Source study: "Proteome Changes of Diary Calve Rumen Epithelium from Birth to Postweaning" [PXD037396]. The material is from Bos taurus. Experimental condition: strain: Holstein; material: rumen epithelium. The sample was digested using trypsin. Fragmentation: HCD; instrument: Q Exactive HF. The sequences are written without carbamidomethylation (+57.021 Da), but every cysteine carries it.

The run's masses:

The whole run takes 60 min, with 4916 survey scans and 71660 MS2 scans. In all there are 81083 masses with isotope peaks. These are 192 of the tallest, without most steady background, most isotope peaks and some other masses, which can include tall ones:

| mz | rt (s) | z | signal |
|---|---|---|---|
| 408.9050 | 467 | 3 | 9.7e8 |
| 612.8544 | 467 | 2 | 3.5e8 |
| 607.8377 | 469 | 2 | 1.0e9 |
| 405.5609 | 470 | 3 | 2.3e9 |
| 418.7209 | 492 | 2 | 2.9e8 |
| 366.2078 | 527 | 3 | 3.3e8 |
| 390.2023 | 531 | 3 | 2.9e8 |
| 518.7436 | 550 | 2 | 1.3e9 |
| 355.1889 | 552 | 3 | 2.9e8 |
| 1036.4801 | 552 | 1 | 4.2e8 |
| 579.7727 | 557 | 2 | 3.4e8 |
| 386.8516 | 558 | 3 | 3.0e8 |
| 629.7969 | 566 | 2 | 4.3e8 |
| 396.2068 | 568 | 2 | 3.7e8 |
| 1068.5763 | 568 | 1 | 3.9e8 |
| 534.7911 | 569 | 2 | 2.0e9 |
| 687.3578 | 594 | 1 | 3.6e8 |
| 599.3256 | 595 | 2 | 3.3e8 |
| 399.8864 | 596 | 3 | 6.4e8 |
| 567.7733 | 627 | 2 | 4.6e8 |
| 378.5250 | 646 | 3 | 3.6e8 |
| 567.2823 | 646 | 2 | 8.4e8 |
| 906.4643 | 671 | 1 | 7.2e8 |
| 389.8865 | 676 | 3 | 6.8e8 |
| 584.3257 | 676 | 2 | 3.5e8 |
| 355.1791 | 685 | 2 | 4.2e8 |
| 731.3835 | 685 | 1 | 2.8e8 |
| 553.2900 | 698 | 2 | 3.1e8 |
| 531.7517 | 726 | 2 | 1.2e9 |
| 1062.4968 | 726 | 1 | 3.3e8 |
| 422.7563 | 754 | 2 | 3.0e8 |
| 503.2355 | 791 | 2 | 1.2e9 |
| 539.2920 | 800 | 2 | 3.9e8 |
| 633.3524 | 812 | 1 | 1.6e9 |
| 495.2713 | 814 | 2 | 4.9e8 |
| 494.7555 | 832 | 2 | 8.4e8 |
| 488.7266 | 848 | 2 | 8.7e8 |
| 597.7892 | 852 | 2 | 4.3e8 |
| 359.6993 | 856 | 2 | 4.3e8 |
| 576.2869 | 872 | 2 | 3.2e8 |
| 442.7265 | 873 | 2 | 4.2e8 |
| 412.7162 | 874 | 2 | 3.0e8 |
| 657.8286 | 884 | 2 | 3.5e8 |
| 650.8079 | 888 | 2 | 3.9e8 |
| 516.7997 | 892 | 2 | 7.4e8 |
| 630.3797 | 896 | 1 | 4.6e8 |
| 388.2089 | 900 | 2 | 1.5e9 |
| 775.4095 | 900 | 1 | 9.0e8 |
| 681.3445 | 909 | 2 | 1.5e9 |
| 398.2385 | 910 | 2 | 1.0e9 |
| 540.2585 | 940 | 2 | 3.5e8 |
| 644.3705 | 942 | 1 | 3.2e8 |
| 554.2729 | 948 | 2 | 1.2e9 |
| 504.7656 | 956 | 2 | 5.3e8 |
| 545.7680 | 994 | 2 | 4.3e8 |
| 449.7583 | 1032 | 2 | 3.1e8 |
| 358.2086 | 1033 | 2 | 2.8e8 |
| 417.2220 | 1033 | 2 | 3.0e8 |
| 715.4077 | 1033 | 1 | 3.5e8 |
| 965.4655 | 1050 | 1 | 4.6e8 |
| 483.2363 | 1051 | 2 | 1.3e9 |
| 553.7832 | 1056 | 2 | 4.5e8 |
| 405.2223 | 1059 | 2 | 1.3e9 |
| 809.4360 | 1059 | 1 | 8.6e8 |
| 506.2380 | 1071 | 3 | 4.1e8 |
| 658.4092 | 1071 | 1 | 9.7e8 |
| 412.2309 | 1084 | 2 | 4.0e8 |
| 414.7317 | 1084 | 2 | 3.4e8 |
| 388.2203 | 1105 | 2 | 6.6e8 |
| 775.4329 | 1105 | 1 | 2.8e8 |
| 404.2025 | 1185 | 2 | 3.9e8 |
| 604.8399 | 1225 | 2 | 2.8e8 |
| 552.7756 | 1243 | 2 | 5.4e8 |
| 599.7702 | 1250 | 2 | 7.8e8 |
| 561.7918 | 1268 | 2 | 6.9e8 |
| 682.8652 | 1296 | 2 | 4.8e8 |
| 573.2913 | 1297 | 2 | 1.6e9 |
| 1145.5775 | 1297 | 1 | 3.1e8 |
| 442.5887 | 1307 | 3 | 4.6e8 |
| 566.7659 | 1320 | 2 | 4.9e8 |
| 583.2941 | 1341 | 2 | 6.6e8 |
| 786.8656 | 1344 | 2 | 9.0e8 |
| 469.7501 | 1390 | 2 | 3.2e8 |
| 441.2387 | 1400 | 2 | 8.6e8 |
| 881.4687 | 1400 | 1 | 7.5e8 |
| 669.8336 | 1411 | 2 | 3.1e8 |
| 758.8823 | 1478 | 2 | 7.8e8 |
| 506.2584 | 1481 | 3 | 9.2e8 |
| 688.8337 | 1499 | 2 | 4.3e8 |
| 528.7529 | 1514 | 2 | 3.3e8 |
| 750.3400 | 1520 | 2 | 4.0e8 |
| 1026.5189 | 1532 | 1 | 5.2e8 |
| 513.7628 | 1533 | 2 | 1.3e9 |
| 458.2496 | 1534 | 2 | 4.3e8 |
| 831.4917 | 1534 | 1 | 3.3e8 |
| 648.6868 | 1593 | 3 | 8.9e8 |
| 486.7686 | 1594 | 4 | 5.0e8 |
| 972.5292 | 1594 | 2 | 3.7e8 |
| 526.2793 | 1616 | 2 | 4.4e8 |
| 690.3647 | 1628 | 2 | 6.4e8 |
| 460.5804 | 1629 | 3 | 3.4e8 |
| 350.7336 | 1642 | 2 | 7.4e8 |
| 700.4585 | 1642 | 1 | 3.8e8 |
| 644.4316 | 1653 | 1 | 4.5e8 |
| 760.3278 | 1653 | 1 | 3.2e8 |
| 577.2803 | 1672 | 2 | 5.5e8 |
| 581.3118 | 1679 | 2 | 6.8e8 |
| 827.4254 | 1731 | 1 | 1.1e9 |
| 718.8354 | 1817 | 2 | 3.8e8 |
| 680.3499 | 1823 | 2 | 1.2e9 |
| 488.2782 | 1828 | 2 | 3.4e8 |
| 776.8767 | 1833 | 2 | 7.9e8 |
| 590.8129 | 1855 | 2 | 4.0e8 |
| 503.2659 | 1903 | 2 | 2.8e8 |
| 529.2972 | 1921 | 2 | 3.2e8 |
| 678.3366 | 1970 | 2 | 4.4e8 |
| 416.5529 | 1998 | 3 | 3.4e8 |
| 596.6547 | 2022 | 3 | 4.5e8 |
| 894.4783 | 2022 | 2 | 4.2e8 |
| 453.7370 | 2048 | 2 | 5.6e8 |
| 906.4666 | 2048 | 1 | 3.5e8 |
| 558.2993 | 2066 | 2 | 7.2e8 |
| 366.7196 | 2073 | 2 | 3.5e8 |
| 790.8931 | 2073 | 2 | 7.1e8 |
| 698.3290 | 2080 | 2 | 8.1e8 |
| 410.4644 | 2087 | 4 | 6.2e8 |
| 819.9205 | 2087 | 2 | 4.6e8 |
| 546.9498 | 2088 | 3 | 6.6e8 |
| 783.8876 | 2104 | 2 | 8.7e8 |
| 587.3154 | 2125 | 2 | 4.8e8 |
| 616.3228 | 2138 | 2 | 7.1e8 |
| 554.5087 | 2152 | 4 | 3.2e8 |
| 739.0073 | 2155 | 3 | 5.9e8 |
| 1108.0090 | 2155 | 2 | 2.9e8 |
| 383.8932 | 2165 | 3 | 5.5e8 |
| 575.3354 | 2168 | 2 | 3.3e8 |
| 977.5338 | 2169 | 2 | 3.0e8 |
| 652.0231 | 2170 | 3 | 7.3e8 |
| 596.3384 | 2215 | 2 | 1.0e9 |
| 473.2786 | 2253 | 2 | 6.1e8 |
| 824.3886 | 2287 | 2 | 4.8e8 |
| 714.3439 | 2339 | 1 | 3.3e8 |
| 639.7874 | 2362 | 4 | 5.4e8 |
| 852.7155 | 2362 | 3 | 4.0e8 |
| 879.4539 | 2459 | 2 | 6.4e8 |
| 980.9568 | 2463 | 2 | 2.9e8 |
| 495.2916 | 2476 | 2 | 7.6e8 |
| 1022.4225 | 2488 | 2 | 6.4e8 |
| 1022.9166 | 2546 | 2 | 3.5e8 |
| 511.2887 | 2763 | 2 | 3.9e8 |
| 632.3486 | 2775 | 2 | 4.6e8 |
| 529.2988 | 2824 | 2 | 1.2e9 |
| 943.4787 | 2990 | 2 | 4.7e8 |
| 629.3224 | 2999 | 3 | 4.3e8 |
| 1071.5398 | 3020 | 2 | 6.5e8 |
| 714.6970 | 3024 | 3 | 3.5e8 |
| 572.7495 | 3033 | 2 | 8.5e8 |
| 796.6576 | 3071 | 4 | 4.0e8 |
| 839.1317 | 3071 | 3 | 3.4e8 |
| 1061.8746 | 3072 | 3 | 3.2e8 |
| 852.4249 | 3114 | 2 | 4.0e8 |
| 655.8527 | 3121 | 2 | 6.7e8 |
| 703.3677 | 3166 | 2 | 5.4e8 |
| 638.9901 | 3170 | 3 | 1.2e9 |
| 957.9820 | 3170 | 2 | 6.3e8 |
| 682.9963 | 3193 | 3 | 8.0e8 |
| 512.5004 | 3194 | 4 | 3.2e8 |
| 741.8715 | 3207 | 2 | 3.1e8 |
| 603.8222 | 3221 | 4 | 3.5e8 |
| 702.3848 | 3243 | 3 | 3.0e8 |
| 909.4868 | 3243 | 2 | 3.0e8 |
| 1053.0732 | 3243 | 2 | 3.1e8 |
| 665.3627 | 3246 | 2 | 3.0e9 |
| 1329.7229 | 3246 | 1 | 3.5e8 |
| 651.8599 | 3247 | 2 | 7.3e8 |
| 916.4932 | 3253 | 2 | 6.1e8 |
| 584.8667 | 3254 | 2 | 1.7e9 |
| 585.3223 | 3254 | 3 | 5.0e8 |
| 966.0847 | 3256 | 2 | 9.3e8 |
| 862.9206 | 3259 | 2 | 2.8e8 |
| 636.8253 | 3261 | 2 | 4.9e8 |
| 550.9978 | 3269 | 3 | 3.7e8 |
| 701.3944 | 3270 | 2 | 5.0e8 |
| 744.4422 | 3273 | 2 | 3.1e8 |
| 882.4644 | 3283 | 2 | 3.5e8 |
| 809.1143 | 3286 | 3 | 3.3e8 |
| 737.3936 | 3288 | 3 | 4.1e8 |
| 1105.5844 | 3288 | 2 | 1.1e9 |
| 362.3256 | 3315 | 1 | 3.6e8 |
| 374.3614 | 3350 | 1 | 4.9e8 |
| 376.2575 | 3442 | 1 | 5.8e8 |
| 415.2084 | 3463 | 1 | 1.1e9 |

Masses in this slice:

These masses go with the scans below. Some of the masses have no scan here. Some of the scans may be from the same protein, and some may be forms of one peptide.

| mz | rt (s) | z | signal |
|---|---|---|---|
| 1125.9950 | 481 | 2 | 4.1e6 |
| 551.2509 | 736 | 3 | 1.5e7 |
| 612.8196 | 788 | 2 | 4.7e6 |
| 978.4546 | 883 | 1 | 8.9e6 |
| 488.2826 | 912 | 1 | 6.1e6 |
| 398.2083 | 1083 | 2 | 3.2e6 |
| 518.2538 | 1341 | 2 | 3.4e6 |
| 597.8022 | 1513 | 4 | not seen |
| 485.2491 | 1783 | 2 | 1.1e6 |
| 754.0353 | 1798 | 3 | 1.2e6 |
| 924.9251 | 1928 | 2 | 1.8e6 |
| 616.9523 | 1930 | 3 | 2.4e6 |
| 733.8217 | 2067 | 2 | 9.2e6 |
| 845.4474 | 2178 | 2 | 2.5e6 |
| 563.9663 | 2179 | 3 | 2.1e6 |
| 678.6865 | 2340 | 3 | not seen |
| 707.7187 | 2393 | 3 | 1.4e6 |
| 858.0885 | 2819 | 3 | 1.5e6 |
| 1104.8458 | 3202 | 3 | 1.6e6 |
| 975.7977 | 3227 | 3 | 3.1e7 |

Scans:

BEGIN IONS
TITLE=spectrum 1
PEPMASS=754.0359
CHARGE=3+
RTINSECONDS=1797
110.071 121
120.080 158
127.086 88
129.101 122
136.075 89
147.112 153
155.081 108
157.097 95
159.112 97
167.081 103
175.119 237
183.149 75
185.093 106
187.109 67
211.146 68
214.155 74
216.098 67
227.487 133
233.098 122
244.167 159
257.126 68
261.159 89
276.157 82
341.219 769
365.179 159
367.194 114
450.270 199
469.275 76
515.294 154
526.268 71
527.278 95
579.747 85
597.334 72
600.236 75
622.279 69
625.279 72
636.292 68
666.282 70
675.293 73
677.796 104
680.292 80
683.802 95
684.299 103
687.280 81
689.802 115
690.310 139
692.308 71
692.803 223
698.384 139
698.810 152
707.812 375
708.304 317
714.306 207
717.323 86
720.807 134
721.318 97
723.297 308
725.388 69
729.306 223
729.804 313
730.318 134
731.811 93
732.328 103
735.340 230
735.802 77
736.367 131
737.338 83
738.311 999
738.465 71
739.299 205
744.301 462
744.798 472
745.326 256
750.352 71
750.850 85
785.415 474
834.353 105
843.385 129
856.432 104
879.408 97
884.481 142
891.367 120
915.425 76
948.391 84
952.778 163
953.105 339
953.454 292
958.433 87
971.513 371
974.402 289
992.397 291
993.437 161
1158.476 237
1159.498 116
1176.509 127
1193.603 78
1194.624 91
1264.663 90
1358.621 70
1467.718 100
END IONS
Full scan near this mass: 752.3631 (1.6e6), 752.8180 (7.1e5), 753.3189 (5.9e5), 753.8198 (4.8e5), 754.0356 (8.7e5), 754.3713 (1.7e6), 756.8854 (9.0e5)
Marked peaks:
341.22,y3
785.42,y7
971.51,y9
992.40,b9
974.40,b9-H2O
1158.48,b11-H2O
244.17,y2
120.08,immonium F
147.11,y1
884.48,y8
698.38,y6
1176.51,b11
129.10,y1-H2O
233.10,a2
110.07,immonium H
891.37,b8
834.35,b7
579.75,b11-H2O^2+
687.28,b6
469.28,y4
600.24,b5
597.33,y5
1358.62,b13-H2O
636.29,b12-H2O^2+
Likeliest peptide: METTHSFGTPSISVSTQQPPK (prob. 0.99)
Source protein: LIM domain containing preferred translocation partner in lipoma (LPP, E1BMD6)

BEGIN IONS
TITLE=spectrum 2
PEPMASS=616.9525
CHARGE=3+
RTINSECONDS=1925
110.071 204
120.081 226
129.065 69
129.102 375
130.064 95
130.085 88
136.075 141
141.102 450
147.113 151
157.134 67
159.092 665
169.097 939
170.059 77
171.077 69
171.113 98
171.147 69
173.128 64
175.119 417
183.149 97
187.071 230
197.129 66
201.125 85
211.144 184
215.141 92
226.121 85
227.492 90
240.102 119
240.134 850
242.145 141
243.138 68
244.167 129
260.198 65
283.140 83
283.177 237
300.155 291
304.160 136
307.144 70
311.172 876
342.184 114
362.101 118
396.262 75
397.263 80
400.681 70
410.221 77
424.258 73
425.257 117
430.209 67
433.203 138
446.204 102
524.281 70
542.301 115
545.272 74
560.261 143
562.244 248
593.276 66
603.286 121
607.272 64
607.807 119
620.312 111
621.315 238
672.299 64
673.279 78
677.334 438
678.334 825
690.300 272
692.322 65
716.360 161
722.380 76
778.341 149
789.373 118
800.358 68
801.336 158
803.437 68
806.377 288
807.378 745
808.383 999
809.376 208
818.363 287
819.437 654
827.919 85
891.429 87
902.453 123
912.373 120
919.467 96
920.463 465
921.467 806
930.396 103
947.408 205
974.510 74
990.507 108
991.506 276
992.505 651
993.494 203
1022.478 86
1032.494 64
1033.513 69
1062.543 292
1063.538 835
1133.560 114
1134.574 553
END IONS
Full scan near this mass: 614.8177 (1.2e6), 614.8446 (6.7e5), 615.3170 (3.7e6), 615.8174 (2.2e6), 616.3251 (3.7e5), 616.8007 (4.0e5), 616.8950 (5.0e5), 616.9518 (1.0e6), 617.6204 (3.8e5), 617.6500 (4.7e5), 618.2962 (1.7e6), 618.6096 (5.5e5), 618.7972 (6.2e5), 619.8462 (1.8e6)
Marked peaks:
159.09,immonium W
175.12,y1
818.36,y6
690.30,y5
562.24,y4
947.41,y7
716.36,b6
801.34,y6-NH3
433.20,y3
304.16,y2
902.45,b7
603.29,b5
930.40,y7-NH3
673.28,y5-NH3
400.68,y6-H2O^2+
800.36,y6-H2O
672.30,y5-H2O
Likeliest peptide: IKDMDLWEQQEEER (prob. 0.99)
Source protein: Eukaryotic translation initiation factor 3 subunit A (EIF3A, E1B7R4)

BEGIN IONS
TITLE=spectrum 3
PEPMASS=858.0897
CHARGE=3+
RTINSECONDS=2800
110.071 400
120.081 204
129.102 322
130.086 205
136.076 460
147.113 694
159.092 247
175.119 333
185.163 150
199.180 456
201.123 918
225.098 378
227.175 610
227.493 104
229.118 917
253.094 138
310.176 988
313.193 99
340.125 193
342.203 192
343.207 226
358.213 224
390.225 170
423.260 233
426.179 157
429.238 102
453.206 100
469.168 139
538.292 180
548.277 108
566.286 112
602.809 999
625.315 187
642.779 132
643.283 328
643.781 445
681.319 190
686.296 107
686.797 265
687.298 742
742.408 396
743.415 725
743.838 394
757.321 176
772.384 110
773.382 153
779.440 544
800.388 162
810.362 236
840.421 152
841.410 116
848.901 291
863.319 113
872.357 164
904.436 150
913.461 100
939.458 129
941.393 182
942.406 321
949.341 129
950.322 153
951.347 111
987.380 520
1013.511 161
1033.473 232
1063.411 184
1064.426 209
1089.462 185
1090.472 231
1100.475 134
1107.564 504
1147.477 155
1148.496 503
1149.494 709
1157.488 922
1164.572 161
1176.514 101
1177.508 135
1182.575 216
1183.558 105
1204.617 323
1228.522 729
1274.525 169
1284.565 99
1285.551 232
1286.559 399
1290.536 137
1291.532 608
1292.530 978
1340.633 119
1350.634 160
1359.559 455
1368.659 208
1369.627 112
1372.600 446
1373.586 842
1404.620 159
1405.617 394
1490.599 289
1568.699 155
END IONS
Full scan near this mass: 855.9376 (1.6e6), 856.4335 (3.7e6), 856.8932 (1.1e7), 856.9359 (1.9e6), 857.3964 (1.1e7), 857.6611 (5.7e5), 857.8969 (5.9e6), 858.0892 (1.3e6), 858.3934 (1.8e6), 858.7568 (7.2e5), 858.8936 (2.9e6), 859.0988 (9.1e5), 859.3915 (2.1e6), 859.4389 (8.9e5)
Marked peaks:
602.81,y11^2+
227.18,b2
779.44,y7
1107.56,y10
199.18,a2
110.07,immonium H
742.41,b7
175.12,y1
1204.62,y11
159.09,immonium W
343.21,y3
1182.58,b11
1368.66,b12
340.13,internal-HSD
342.20,b3
390.23,y7^2+
1164.57,b11-H2O
1350.63,b12-H2O
426.18,internal-PPAC
939.46,y8
Likeliest peptide: LIDALESHSDTWPPACPPLEPAR (prob. 0.90)
Source protein: Sulfhydryl oxidase (QSOX1, F1MM32)
Another precursor seems to contribute: LLMMAGIDDCYTSAR (2+, m/z 858.89): b3 358.21, y7 872.36, y8 987.38, y9 1100.48, y10 1157.49, y11 1228.52

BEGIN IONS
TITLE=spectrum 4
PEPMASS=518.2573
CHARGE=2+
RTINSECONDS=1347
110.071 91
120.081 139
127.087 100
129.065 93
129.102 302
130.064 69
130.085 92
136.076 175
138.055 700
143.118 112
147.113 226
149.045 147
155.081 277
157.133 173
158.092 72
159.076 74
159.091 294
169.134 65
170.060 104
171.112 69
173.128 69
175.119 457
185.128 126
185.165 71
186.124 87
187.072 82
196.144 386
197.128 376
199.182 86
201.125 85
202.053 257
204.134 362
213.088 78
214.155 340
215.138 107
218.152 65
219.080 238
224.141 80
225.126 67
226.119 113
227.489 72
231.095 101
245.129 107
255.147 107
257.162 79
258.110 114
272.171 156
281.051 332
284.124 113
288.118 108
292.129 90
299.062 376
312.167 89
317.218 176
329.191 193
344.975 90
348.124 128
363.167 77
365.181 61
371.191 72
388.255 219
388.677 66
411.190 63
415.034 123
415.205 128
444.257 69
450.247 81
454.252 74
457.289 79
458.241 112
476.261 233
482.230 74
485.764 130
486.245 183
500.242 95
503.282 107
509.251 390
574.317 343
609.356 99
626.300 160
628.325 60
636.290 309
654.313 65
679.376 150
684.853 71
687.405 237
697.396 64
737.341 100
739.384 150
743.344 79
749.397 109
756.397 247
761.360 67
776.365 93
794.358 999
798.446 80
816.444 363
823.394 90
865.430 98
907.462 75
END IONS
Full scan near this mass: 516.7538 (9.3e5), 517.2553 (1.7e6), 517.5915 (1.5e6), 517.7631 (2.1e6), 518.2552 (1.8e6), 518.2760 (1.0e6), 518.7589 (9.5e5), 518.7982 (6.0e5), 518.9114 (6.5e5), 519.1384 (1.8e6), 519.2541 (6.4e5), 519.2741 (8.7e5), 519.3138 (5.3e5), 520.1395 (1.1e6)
Marked peaks:
794.36,y7
175.12,y1
509.25,prec-H2O^2+
214.16,a2
636.29,y5
476.26,y4
329.19,y3
272.17,y2
120.08,immonium F
255.15,y2-NH3
737.34,y6
312.17,y3-NH3
224.14,b2-H2O
158.09,y1-NH3
225.13,b2-NH3
388.68,y7-H2O^2+
Likeliest peptide: QIGTCFGPR (prob. 0.99)
Source protein: Beta-defensin 2 (DEFB2, P46160) (or a close relative)
Another precursor seems to contribute: AM[Oxidation]EIADALGK (2+, m/z 517.76): y1 147.11, y2 204.13, b2 219.08, y3 317.22, b3 348.12, y4 388.26, y5 503.28, y6 574.32, y7 687.41, y8 816.44

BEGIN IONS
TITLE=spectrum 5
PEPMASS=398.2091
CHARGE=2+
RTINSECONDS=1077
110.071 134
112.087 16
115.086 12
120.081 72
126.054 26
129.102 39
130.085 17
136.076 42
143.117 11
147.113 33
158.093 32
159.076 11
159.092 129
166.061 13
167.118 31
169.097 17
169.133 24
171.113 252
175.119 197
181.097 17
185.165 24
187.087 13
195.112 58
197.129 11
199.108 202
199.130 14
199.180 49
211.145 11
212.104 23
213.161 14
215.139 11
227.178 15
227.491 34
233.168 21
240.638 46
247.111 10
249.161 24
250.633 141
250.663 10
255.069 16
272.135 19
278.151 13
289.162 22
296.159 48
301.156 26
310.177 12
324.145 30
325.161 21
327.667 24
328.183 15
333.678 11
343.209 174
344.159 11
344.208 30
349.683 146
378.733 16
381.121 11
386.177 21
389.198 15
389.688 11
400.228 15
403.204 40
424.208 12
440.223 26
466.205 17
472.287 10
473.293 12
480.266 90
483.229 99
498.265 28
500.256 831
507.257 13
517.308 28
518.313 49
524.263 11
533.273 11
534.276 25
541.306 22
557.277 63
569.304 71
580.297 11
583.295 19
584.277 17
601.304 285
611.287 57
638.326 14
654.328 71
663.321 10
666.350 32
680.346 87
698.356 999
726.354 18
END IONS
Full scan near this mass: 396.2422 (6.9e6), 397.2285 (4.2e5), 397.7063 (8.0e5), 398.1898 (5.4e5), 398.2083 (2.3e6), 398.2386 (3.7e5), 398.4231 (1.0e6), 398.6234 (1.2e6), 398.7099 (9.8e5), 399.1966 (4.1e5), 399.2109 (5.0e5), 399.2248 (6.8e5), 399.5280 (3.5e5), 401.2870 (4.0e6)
Marked peaks:
698.36,y6
500.26,y4
601.30,y5
171.11,internal-PT-CO
199.11,internal-PT
175.12,y1
349.68,y6^2+
250.63,y4^2+
483.23,y4-NH3
680.35,y6-H2O
195.11,b2
296.16,b3
403.20,y3
158.09,y1-NH3
167.12,a2
301.16,y5^2+
212.10,internal-PN
289.16,y2
386.18,y3-NH3
272.14,y2-NH3
583.30,y5-H2O
181.10,internal-PT-H2O
584.28,y5-NH3
112.09,immonium R-NH3
389.20,prec-H2O^2+
507.26,b5
278.15,b3-H2O
Likeliest peptide: PPTPNNR (prob. 0.99)
Source protein: Collagen alpha-1(VI) chain (COL6A1, E1BI98)

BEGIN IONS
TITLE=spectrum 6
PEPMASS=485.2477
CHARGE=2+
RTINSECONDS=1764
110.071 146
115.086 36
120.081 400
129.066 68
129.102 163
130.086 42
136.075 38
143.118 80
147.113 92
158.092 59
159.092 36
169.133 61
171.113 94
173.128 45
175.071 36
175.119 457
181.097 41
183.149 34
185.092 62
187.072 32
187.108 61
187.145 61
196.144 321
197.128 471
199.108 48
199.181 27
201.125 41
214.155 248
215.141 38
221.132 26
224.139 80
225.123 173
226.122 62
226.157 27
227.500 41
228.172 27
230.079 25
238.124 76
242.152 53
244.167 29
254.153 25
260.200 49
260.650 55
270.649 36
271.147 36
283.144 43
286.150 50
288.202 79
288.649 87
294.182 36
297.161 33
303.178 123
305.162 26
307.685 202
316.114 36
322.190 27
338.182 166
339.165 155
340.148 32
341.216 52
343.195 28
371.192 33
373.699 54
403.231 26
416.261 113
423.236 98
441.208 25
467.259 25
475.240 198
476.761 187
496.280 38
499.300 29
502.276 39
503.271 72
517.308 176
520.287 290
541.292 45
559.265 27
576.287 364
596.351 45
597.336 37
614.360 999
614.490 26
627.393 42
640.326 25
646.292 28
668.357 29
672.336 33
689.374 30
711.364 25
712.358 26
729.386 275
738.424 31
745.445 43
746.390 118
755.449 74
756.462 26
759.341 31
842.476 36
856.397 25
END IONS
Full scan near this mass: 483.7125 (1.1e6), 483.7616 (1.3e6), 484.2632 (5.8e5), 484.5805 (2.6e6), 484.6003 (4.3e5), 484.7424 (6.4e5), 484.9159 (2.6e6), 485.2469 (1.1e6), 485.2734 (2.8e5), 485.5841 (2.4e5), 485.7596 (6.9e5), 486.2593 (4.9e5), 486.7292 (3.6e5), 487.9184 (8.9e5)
Marked peaks: -
Likeliest peptide: no reliable match

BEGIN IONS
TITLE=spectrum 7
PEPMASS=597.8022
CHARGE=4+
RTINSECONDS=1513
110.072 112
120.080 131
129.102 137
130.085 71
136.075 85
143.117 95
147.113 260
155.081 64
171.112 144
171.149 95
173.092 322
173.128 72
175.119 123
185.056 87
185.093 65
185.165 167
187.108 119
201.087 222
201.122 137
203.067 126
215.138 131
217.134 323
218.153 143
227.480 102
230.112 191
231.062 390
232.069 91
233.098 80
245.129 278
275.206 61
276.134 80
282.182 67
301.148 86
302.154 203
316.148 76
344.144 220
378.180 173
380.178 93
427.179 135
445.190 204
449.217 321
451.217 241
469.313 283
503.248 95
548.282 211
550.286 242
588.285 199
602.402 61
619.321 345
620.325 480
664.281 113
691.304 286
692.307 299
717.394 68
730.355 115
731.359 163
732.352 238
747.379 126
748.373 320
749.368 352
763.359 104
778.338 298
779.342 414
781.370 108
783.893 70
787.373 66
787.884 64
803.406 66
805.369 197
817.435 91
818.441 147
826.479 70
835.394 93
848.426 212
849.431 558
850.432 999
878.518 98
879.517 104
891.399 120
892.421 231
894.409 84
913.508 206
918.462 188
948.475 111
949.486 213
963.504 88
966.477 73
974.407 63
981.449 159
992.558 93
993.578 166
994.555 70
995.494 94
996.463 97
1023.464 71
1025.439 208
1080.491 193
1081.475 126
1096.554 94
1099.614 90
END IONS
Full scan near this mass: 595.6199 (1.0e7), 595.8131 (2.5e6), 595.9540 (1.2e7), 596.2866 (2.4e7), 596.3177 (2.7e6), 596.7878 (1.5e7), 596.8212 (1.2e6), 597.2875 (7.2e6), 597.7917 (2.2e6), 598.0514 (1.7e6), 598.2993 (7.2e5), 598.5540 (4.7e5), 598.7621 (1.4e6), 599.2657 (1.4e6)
Against scan 1, this peptide measures about 128.09 Da heavier. Shared peaks include that scan's y1. Shifted by that mass: scan 1's y3 to 469.31 (y4 here), y6 to 826.48 (y7 here), y7 to 913.51 (y8 here), y9 to 1099.61 (y10 here).
Marked peaks:
469.31,y4
147.11,y1
344.14,b6^2+
913.51,y8
129.10,y1-H2O
120.08,immonium F
110.07,immonium H
1099.61,y10
963.50,y18^2+
233.10,a2
130.09,y1-NH3
826.48,y7
994.56,y9-H2O
974.41,b9-H2O
275.21,y2
Likeliest peptide: METTHSFGTPSISVSTQQPPKK (prob. 0.90)
Source protein: LIM domain containing preferred translocation partner in lipoma (LPP, E1BMD6)
Another precursor seems to contribute: DDITQAVACAK (2+, m/z 596.29): b2 231.06, y3 378.18, b4 445.19, y4 449.22, y6 619.32, y7 747.38, y8 848.43

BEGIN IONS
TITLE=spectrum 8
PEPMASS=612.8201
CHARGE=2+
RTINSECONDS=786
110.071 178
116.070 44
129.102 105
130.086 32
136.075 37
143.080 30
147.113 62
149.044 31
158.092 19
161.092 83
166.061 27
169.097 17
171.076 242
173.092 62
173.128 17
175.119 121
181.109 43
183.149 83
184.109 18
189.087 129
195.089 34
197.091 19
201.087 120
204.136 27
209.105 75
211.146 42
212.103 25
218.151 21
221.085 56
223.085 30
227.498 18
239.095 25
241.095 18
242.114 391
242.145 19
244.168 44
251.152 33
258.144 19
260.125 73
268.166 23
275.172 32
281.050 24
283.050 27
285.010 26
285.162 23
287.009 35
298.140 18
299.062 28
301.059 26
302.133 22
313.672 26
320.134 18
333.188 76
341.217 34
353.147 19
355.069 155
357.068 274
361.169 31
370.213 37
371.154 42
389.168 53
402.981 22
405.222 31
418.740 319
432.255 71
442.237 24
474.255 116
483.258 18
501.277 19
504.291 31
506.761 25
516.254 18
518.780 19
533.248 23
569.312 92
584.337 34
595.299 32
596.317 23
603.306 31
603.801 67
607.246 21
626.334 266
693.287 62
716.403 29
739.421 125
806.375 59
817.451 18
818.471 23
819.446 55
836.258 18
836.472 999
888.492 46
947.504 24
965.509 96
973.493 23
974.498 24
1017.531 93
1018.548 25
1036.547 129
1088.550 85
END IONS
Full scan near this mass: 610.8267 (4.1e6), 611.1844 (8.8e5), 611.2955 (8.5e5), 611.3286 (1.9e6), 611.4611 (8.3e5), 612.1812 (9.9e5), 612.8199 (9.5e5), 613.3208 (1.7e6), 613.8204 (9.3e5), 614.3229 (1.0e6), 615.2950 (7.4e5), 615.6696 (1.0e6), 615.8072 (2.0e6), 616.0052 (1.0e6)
Marked peaks:
836.47,y8
242.11,b3-H2O
418.74,y8^2+
626.33,y6
171.08,b2-H2O
110.07,immonium H
1036.55,y10
189.09,b2
739.42,y7
175.12,y1
201.09,internal-AE
474.26,y9-H2O^2+
965.51,y9
569.31,y5
183.15,internal-PL-CO
161.09,a2
333.19,y3
260.13,b3
432.26,y4
173.09,internal-TA
819.45,y8-NH3
389.17,b4
371.15,b4-H2O
211.15,internal-PL
370.21,y7^2+
195.09,internal-GH
361.17,a4
405.22,internal-PLGH
504.29,internal-PLGHV
313.67,y6^2+
1018.55,y10-H2O
947.50,y9-H2O
818.47,y8-H2O
268.17,internal-PLG
302.13,internal-TAE
518.78,y10^2+
258.14,internal-VSA
158.09,y1-NH3
298.14,internal-AEP
483.26,y9^2+
Likeliest peptide: STAEPLGHVSAR (prob. 0.99)
Source protein: LIM domain containing preferred translocation partner in lipoma (LPP, E1BMD6)

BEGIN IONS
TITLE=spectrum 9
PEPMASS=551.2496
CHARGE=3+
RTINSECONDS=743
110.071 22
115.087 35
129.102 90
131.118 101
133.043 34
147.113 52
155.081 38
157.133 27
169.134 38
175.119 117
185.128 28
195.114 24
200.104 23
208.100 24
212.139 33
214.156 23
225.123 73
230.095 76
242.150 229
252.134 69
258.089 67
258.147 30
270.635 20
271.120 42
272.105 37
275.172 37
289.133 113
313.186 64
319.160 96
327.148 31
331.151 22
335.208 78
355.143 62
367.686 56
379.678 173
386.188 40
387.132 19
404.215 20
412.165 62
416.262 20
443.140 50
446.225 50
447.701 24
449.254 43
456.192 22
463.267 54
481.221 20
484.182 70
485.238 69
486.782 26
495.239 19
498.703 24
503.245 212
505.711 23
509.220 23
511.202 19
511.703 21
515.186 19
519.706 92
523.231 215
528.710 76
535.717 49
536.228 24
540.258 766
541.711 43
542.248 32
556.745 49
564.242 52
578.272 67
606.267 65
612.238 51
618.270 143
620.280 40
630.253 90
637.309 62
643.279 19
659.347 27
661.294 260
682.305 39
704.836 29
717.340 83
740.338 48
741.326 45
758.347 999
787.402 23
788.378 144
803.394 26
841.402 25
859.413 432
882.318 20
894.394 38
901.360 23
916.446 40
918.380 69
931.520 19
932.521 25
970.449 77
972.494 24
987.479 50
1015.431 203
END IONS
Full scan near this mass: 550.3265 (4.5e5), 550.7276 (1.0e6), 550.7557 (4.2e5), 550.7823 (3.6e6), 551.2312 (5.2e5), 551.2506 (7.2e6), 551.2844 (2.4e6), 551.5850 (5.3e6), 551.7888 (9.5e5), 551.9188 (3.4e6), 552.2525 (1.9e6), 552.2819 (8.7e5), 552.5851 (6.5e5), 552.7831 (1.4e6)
Marked peaks: -
Likeliest peptide: none found

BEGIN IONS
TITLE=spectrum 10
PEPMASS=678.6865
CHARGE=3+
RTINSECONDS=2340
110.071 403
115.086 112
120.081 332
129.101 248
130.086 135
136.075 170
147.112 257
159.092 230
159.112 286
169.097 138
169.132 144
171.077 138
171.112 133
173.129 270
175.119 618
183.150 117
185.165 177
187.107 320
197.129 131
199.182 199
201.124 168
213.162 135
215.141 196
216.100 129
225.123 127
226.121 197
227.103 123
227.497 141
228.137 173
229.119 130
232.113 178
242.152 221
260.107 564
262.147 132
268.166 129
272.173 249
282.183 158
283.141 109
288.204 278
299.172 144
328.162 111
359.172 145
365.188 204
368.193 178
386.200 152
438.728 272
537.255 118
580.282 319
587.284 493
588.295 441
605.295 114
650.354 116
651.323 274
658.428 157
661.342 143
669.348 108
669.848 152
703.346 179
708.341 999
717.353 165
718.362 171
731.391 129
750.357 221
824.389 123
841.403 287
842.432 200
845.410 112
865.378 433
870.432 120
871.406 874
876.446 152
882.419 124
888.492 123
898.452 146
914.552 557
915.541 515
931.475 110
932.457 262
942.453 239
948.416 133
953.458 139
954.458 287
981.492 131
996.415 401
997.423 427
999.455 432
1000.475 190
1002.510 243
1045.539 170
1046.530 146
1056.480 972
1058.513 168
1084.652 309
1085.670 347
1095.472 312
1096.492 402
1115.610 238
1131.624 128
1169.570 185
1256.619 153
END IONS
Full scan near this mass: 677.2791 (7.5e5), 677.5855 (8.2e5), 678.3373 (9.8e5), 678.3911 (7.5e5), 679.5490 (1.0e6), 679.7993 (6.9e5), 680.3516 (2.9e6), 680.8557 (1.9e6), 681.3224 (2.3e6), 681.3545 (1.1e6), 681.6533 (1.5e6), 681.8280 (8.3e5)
Marked peaks:
175.12,y1
110.07,immonium H
120.08,immonium F
288.20,y2
438.73,b8^2+
932.46,y9
365.19,b7^2+
1045.54,y10
717.35,y7
386.20,y3-NH3
876.45,b8
650.35,b12-H2O^2+
845.41,y8
Likeliest peptide: HQHVGAVFLLSQEAGGDLR (prob. 0.90)
Source protein: Integrin alpha-3 (ITGA3, F1MMS9)

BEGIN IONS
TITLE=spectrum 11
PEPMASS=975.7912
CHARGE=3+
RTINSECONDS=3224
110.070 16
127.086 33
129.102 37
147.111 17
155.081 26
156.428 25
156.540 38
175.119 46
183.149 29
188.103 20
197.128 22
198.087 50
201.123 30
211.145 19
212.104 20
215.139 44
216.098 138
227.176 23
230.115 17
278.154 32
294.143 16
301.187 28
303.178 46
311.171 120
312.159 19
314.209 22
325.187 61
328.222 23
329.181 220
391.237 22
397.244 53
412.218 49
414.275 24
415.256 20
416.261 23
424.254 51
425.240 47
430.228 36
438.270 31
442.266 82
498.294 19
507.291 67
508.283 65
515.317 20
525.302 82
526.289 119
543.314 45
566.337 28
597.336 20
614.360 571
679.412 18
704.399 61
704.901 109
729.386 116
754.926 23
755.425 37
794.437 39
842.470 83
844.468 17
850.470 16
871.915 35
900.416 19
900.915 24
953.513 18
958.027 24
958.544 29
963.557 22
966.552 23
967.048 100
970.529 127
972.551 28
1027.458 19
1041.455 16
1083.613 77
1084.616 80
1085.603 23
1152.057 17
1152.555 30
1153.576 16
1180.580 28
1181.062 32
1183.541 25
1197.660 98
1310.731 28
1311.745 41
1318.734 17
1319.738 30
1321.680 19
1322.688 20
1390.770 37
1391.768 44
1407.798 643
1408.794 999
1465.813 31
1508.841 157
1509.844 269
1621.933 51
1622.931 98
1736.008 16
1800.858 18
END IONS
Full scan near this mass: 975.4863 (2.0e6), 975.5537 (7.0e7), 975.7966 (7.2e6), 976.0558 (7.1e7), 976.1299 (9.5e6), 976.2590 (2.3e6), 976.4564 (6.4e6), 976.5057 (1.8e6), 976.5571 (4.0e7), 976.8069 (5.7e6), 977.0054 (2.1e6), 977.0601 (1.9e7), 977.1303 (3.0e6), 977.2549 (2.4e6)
Marked peaks:
129.10,y1-H2O
871.92,y15^2+
127.09,a2
278.15,y2
1152.56,y21^2+ M+1
1180.58,y22^2+
155.08,b2
1183.54,b13
900.92,y16^2+ M+1
391.24,y3
900.42,y16^2+
1027.46,b11
1152.06,y21^2+
147.11,y1
110.07,immonium H
Likeliest peptide: GPEGPQGPP[Oxidation]GHVGPP[Oxidation]GPDECEILDIIMK (prob. 0.30)
Source protein: Collagen alpha-1(VI) chain (COL6A1, E1BI98), if the peptide is right

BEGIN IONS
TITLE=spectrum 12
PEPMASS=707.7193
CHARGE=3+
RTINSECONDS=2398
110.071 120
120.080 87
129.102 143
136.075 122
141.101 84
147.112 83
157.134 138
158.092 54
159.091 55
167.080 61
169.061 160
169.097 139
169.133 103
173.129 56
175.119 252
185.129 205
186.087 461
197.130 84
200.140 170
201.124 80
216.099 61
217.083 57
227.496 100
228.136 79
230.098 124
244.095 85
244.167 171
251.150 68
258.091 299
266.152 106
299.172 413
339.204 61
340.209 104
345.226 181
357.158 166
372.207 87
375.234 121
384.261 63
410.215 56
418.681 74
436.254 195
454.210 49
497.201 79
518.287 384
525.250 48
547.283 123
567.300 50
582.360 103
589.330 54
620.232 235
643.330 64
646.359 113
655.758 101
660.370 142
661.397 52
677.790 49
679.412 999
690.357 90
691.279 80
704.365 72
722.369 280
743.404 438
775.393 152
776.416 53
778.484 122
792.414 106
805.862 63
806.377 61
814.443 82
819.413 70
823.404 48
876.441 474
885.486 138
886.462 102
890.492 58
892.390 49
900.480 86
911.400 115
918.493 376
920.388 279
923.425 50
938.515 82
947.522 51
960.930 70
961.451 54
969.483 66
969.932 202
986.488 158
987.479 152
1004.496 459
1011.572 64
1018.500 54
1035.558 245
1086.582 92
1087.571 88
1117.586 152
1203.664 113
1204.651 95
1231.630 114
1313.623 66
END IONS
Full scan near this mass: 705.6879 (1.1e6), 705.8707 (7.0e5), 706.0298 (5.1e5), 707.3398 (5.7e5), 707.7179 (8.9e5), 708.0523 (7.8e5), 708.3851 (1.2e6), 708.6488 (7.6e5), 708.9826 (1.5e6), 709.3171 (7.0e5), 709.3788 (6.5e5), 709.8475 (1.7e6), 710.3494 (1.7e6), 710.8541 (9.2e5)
Marked peaks:
679.41,y6
518.29,y9^2+
918.49,b8
722.37,b6
1035.56,y9
436.25,internal-PPLQ
244.17,y2
357.16,internal-PCV
129.10,y1-H2O
778.48,y7
136.08,immonium Y
1203.66,y11
266.15,internal-PAP
340.21,y6^2+
582.36,y5
1086.58,b10
900.48,b8-H2O
147.11,y1
938.52,y8
704.37,b6-H2O
819.41,b7
339.20,internal-PLQ
890.49,a8
410.22,b7^2+
589.33,b5-H2O
454.21,internal-PCVP
525.25,internal-PAPCV
Likeliest peptide: KTYITDPVPAPCVPPLQPK (prob. 0.99)
Source protein: LIM domain containing preferred translocation partner in lipoma (LPP, E1BMD6)

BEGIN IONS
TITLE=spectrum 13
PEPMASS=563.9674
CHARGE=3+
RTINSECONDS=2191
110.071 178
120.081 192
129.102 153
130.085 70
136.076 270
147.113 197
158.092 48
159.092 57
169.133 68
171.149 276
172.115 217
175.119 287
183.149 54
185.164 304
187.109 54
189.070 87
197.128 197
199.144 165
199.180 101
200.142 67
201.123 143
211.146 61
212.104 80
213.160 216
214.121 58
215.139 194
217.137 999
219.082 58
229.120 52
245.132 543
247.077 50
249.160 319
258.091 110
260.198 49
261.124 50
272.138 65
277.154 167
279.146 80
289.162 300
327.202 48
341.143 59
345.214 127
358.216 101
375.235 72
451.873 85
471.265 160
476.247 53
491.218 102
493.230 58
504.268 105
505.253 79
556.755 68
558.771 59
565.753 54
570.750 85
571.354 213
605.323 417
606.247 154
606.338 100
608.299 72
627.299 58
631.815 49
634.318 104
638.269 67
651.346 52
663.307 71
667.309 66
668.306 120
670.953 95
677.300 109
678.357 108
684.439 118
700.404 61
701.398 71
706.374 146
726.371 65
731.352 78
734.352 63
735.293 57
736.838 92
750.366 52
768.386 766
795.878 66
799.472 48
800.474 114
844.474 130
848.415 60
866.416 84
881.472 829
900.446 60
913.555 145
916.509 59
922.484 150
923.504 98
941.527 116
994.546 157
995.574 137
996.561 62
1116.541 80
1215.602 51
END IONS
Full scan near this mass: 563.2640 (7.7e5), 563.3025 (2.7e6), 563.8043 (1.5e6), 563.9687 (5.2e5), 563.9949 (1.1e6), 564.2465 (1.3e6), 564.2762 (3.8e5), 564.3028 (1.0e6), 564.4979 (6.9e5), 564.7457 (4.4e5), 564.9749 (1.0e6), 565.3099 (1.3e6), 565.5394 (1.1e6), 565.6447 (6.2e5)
Marked peaks:
249.16,a2
136.08,immonium Y
147.11,y1
110.07,immonium H
277.15,b2
129.10,y1-H2O
706.37,y6
358.22,b3-H2O
1116.54,y10
608.30,y11^2+
130.09,y1-NH3
900.45,y8
558.77,y10^2+
1215.60,y11
Likeliest peptide: YLVVVTDGHPLEGYK (prob. 0.90)
Source protein: Collagen alpha-1(VI) chain (COL6A1, E1BI98)
Another precursor seems to contribute: VSPCLPVLSR (2+, m/z 564.32): y1 175.12, b2 187.11, y3 375.24, y5 571.35, y6 684.44, y7 844.47, y8 941.53

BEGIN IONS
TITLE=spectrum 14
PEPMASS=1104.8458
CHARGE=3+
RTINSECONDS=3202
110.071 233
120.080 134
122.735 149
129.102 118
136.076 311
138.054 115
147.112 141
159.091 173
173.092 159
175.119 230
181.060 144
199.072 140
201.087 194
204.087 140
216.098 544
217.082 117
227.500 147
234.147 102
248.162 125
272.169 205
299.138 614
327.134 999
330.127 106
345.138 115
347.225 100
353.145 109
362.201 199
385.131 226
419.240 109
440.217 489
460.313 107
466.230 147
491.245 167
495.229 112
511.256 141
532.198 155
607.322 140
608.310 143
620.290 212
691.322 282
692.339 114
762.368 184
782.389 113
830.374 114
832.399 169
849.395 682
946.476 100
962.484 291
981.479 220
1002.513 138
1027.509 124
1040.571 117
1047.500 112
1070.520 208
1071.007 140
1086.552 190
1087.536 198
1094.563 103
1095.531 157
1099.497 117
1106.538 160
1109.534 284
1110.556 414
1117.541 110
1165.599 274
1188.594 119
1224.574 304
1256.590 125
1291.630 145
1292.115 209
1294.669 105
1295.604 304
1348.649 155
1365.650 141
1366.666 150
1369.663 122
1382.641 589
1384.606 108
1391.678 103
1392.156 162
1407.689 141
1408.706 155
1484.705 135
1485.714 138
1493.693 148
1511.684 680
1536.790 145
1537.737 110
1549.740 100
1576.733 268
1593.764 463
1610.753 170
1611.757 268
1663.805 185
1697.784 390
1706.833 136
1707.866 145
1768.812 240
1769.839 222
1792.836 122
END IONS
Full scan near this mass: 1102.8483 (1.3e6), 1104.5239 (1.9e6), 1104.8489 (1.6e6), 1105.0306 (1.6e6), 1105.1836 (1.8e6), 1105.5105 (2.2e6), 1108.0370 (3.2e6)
Marked peaks:
327.13,b3-H2O
299.14,internal-SPN
1382.64,y24-H2O^2+
216.10,b2
136.08,immonium Y
1576.73,y13
385.13,b4-NH3
1070.52,y18^2+
1663.81,y14
832.40,y14^2+
1348.65,y11-NH3
1291.63,y22^2+
1365.65,y11
147.11,y1
199.07,b2-NH3
1484.71,y26^2+
120.08,immonium F
248.16,y2
1792.84,y15
129.10,y1-H2O
345.14,b3
782.39,y6
1391.68,y24^2+
Likeliest peptide: SQEGESIAEEISFLESPNPENKDYEELTK (prob. 0.90)
Source protein: Protein sel-1 homolog 1 (SEL1L, F1MGJ5)
Another precursor seems to contribute: YYLASVESADFISAAEESQK (2+, m/z 1104.52): b3 440.22, y4 491.25, b4 511.26, y5 620.29, y7 762.37, y8 849.40, y9 962.48, b10 1099.50, y11 1224.57, y14 1511.68, y15 1610.75, y16 1697.78

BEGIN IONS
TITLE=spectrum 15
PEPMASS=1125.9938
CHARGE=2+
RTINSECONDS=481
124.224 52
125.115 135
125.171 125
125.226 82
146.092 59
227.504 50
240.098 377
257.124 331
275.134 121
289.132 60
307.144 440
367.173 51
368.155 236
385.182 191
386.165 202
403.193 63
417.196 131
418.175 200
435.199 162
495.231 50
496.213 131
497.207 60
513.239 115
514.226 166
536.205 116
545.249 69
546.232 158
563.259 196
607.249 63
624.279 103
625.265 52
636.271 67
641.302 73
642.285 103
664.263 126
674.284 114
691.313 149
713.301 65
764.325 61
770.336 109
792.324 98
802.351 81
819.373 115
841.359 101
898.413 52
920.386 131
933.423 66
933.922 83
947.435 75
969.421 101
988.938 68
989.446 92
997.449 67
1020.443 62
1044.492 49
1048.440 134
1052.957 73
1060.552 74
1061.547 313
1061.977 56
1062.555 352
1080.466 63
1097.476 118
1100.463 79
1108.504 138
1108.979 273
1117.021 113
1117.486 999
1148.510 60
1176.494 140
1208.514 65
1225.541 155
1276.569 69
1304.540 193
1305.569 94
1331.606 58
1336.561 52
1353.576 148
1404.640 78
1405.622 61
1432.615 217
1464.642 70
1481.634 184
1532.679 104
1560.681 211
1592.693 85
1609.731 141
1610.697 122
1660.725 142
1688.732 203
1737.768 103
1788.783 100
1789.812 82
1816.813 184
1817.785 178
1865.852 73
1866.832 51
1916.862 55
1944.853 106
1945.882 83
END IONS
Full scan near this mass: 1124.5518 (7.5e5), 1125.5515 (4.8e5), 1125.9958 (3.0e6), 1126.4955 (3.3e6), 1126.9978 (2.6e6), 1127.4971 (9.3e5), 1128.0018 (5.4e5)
Marked peaks: -
Likeliest peptide: not identified

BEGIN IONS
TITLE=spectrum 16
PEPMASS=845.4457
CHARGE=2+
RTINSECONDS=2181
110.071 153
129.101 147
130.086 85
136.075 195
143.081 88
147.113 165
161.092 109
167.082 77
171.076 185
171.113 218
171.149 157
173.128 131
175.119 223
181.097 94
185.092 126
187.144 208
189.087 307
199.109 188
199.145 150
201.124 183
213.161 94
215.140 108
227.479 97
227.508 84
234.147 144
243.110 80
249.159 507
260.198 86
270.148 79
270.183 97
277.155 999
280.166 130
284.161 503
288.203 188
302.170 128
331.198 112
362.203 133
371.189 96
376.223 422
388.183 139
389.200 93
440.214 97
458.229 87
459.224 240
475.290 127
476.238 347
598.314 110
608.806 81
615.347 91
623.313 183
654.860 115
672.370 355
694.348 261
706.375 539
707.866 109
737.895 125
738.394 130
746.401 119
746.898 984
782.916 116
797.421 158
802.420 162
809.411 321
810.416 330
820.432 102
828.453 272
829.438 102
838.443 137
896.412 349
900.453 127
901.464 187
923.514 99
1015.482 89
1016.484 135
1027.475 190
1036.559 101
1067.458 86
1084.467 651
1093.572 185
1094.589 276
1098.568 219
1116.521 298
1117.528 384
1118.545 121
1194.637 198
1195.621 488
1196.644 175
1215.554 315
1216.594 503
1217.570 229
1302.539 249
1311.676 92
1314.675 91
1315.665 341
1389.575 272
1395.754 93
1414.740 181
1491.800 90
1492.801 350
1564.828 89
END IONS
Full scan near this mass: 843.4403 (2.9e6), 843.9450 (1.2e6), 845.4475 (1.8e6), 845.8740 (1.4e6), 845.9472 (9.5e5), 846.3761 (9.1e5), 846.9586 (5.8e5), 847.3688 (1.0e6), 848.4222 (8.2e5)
Same neutral mass as scan 13, at another charge and at about the same time. Recurring here: that scan's b2, y1, y6, y8 and y10.
Marked peaks:
277.16,b2
706.38,y6
249.16,a2
376.22,b3
1117.53,y10 M+1
1116.52,y10
1194.64,b11
136.08,immonium Y
147.11,y1
110.07,immonium H
129.10,y1-H2O
475.29,b4
900.45,y8
829.44,b8-H2O
1314.68,y12
1015.48,y9
130.09,y1-NH3
Likeliest peptide: YLVVVTDGHPLEGYK (prob. 0.99)
Source protein: Collagen alpha-1(VI) chain (COL6A1, E1BI98)
Another precursor seems to contribute: STLSSMGMSDAFNQSK (2+, m/z 845.87): b2 189.09, b3 302.17, y3 362.20, b4 389.20, y5 623.31, y6 694.35, y8 896.41, y10 1084.47, y12 1302.54, y13 1389.58

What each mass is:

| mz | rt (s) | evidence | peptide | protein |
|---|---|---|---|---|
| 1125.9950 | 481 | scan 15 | no label | - |
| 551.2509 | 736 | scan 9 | no label | - |
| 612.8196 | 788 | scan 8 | STAEPLGHVSAR | LPP |
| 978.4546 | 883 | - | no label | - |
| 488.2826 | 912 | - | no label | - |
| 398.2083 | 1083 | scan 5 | PPTPNNR | COL6A1 |
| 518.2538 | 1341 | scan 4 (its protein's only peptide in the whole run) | QIGTCFGPR | DEFB2 (or a close relative) (rests on one peptide) |
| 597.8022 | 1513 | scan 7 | METTHSFGTPSISVSTQQPPKK | LPP |
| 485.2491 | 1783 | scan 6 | no label | - |
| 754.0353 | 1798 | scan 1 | METTHSFGTPSISVSTQQPPK | LPP |
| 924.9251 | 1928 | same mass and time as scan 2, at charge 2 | IKDMDLWEQQEEER | EIF3A |
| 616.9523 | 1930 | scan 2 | IKDMDLWEQQEEER | EIF3A |
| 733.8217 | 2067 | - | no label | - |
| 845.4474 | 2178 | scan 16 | YLVVVTDGHPLEGYK | COL6A1 |
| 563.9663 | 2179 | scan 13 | YLVVVTDGHPLEGYK | COL6A1 |
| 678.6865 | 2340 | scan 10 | HQHVGAVFLLSQEAGGDLR | ITGA3 |
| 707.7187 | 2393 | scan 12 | KTYITDPVPAPCVPPLQPK | LPP |
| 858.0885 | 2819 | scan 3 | LIDALESHSDTWPPACPPLEPAR | QSOX1 |
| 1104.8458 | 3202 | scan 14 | SQEGESIAEEISFLESPNPENKDYEELTK | SEL1L |
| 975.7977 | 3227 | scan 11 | GPEGPQGPP[Oxidation]GHVGPP[Oxidation]GPDECEILDIIMK (only a guess) | COL6A1, if the peptide is right |

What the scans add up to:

- Scans 1, 7, 8 and 12: 4 peptides of LIM domain containing preferred translocation partner in lipoma (LPP, E1BMD6). These scans cover residues 11-44 and 355-373 of its 614 residues.
- Scans 5, 13 and 16: 2 peptides of Collagen alpha-1(VI) chain (COL6A1, E1BI98). These scans cover residues 152-166 and 716-722 of its 1027 residues. Scan 11 may belong here too.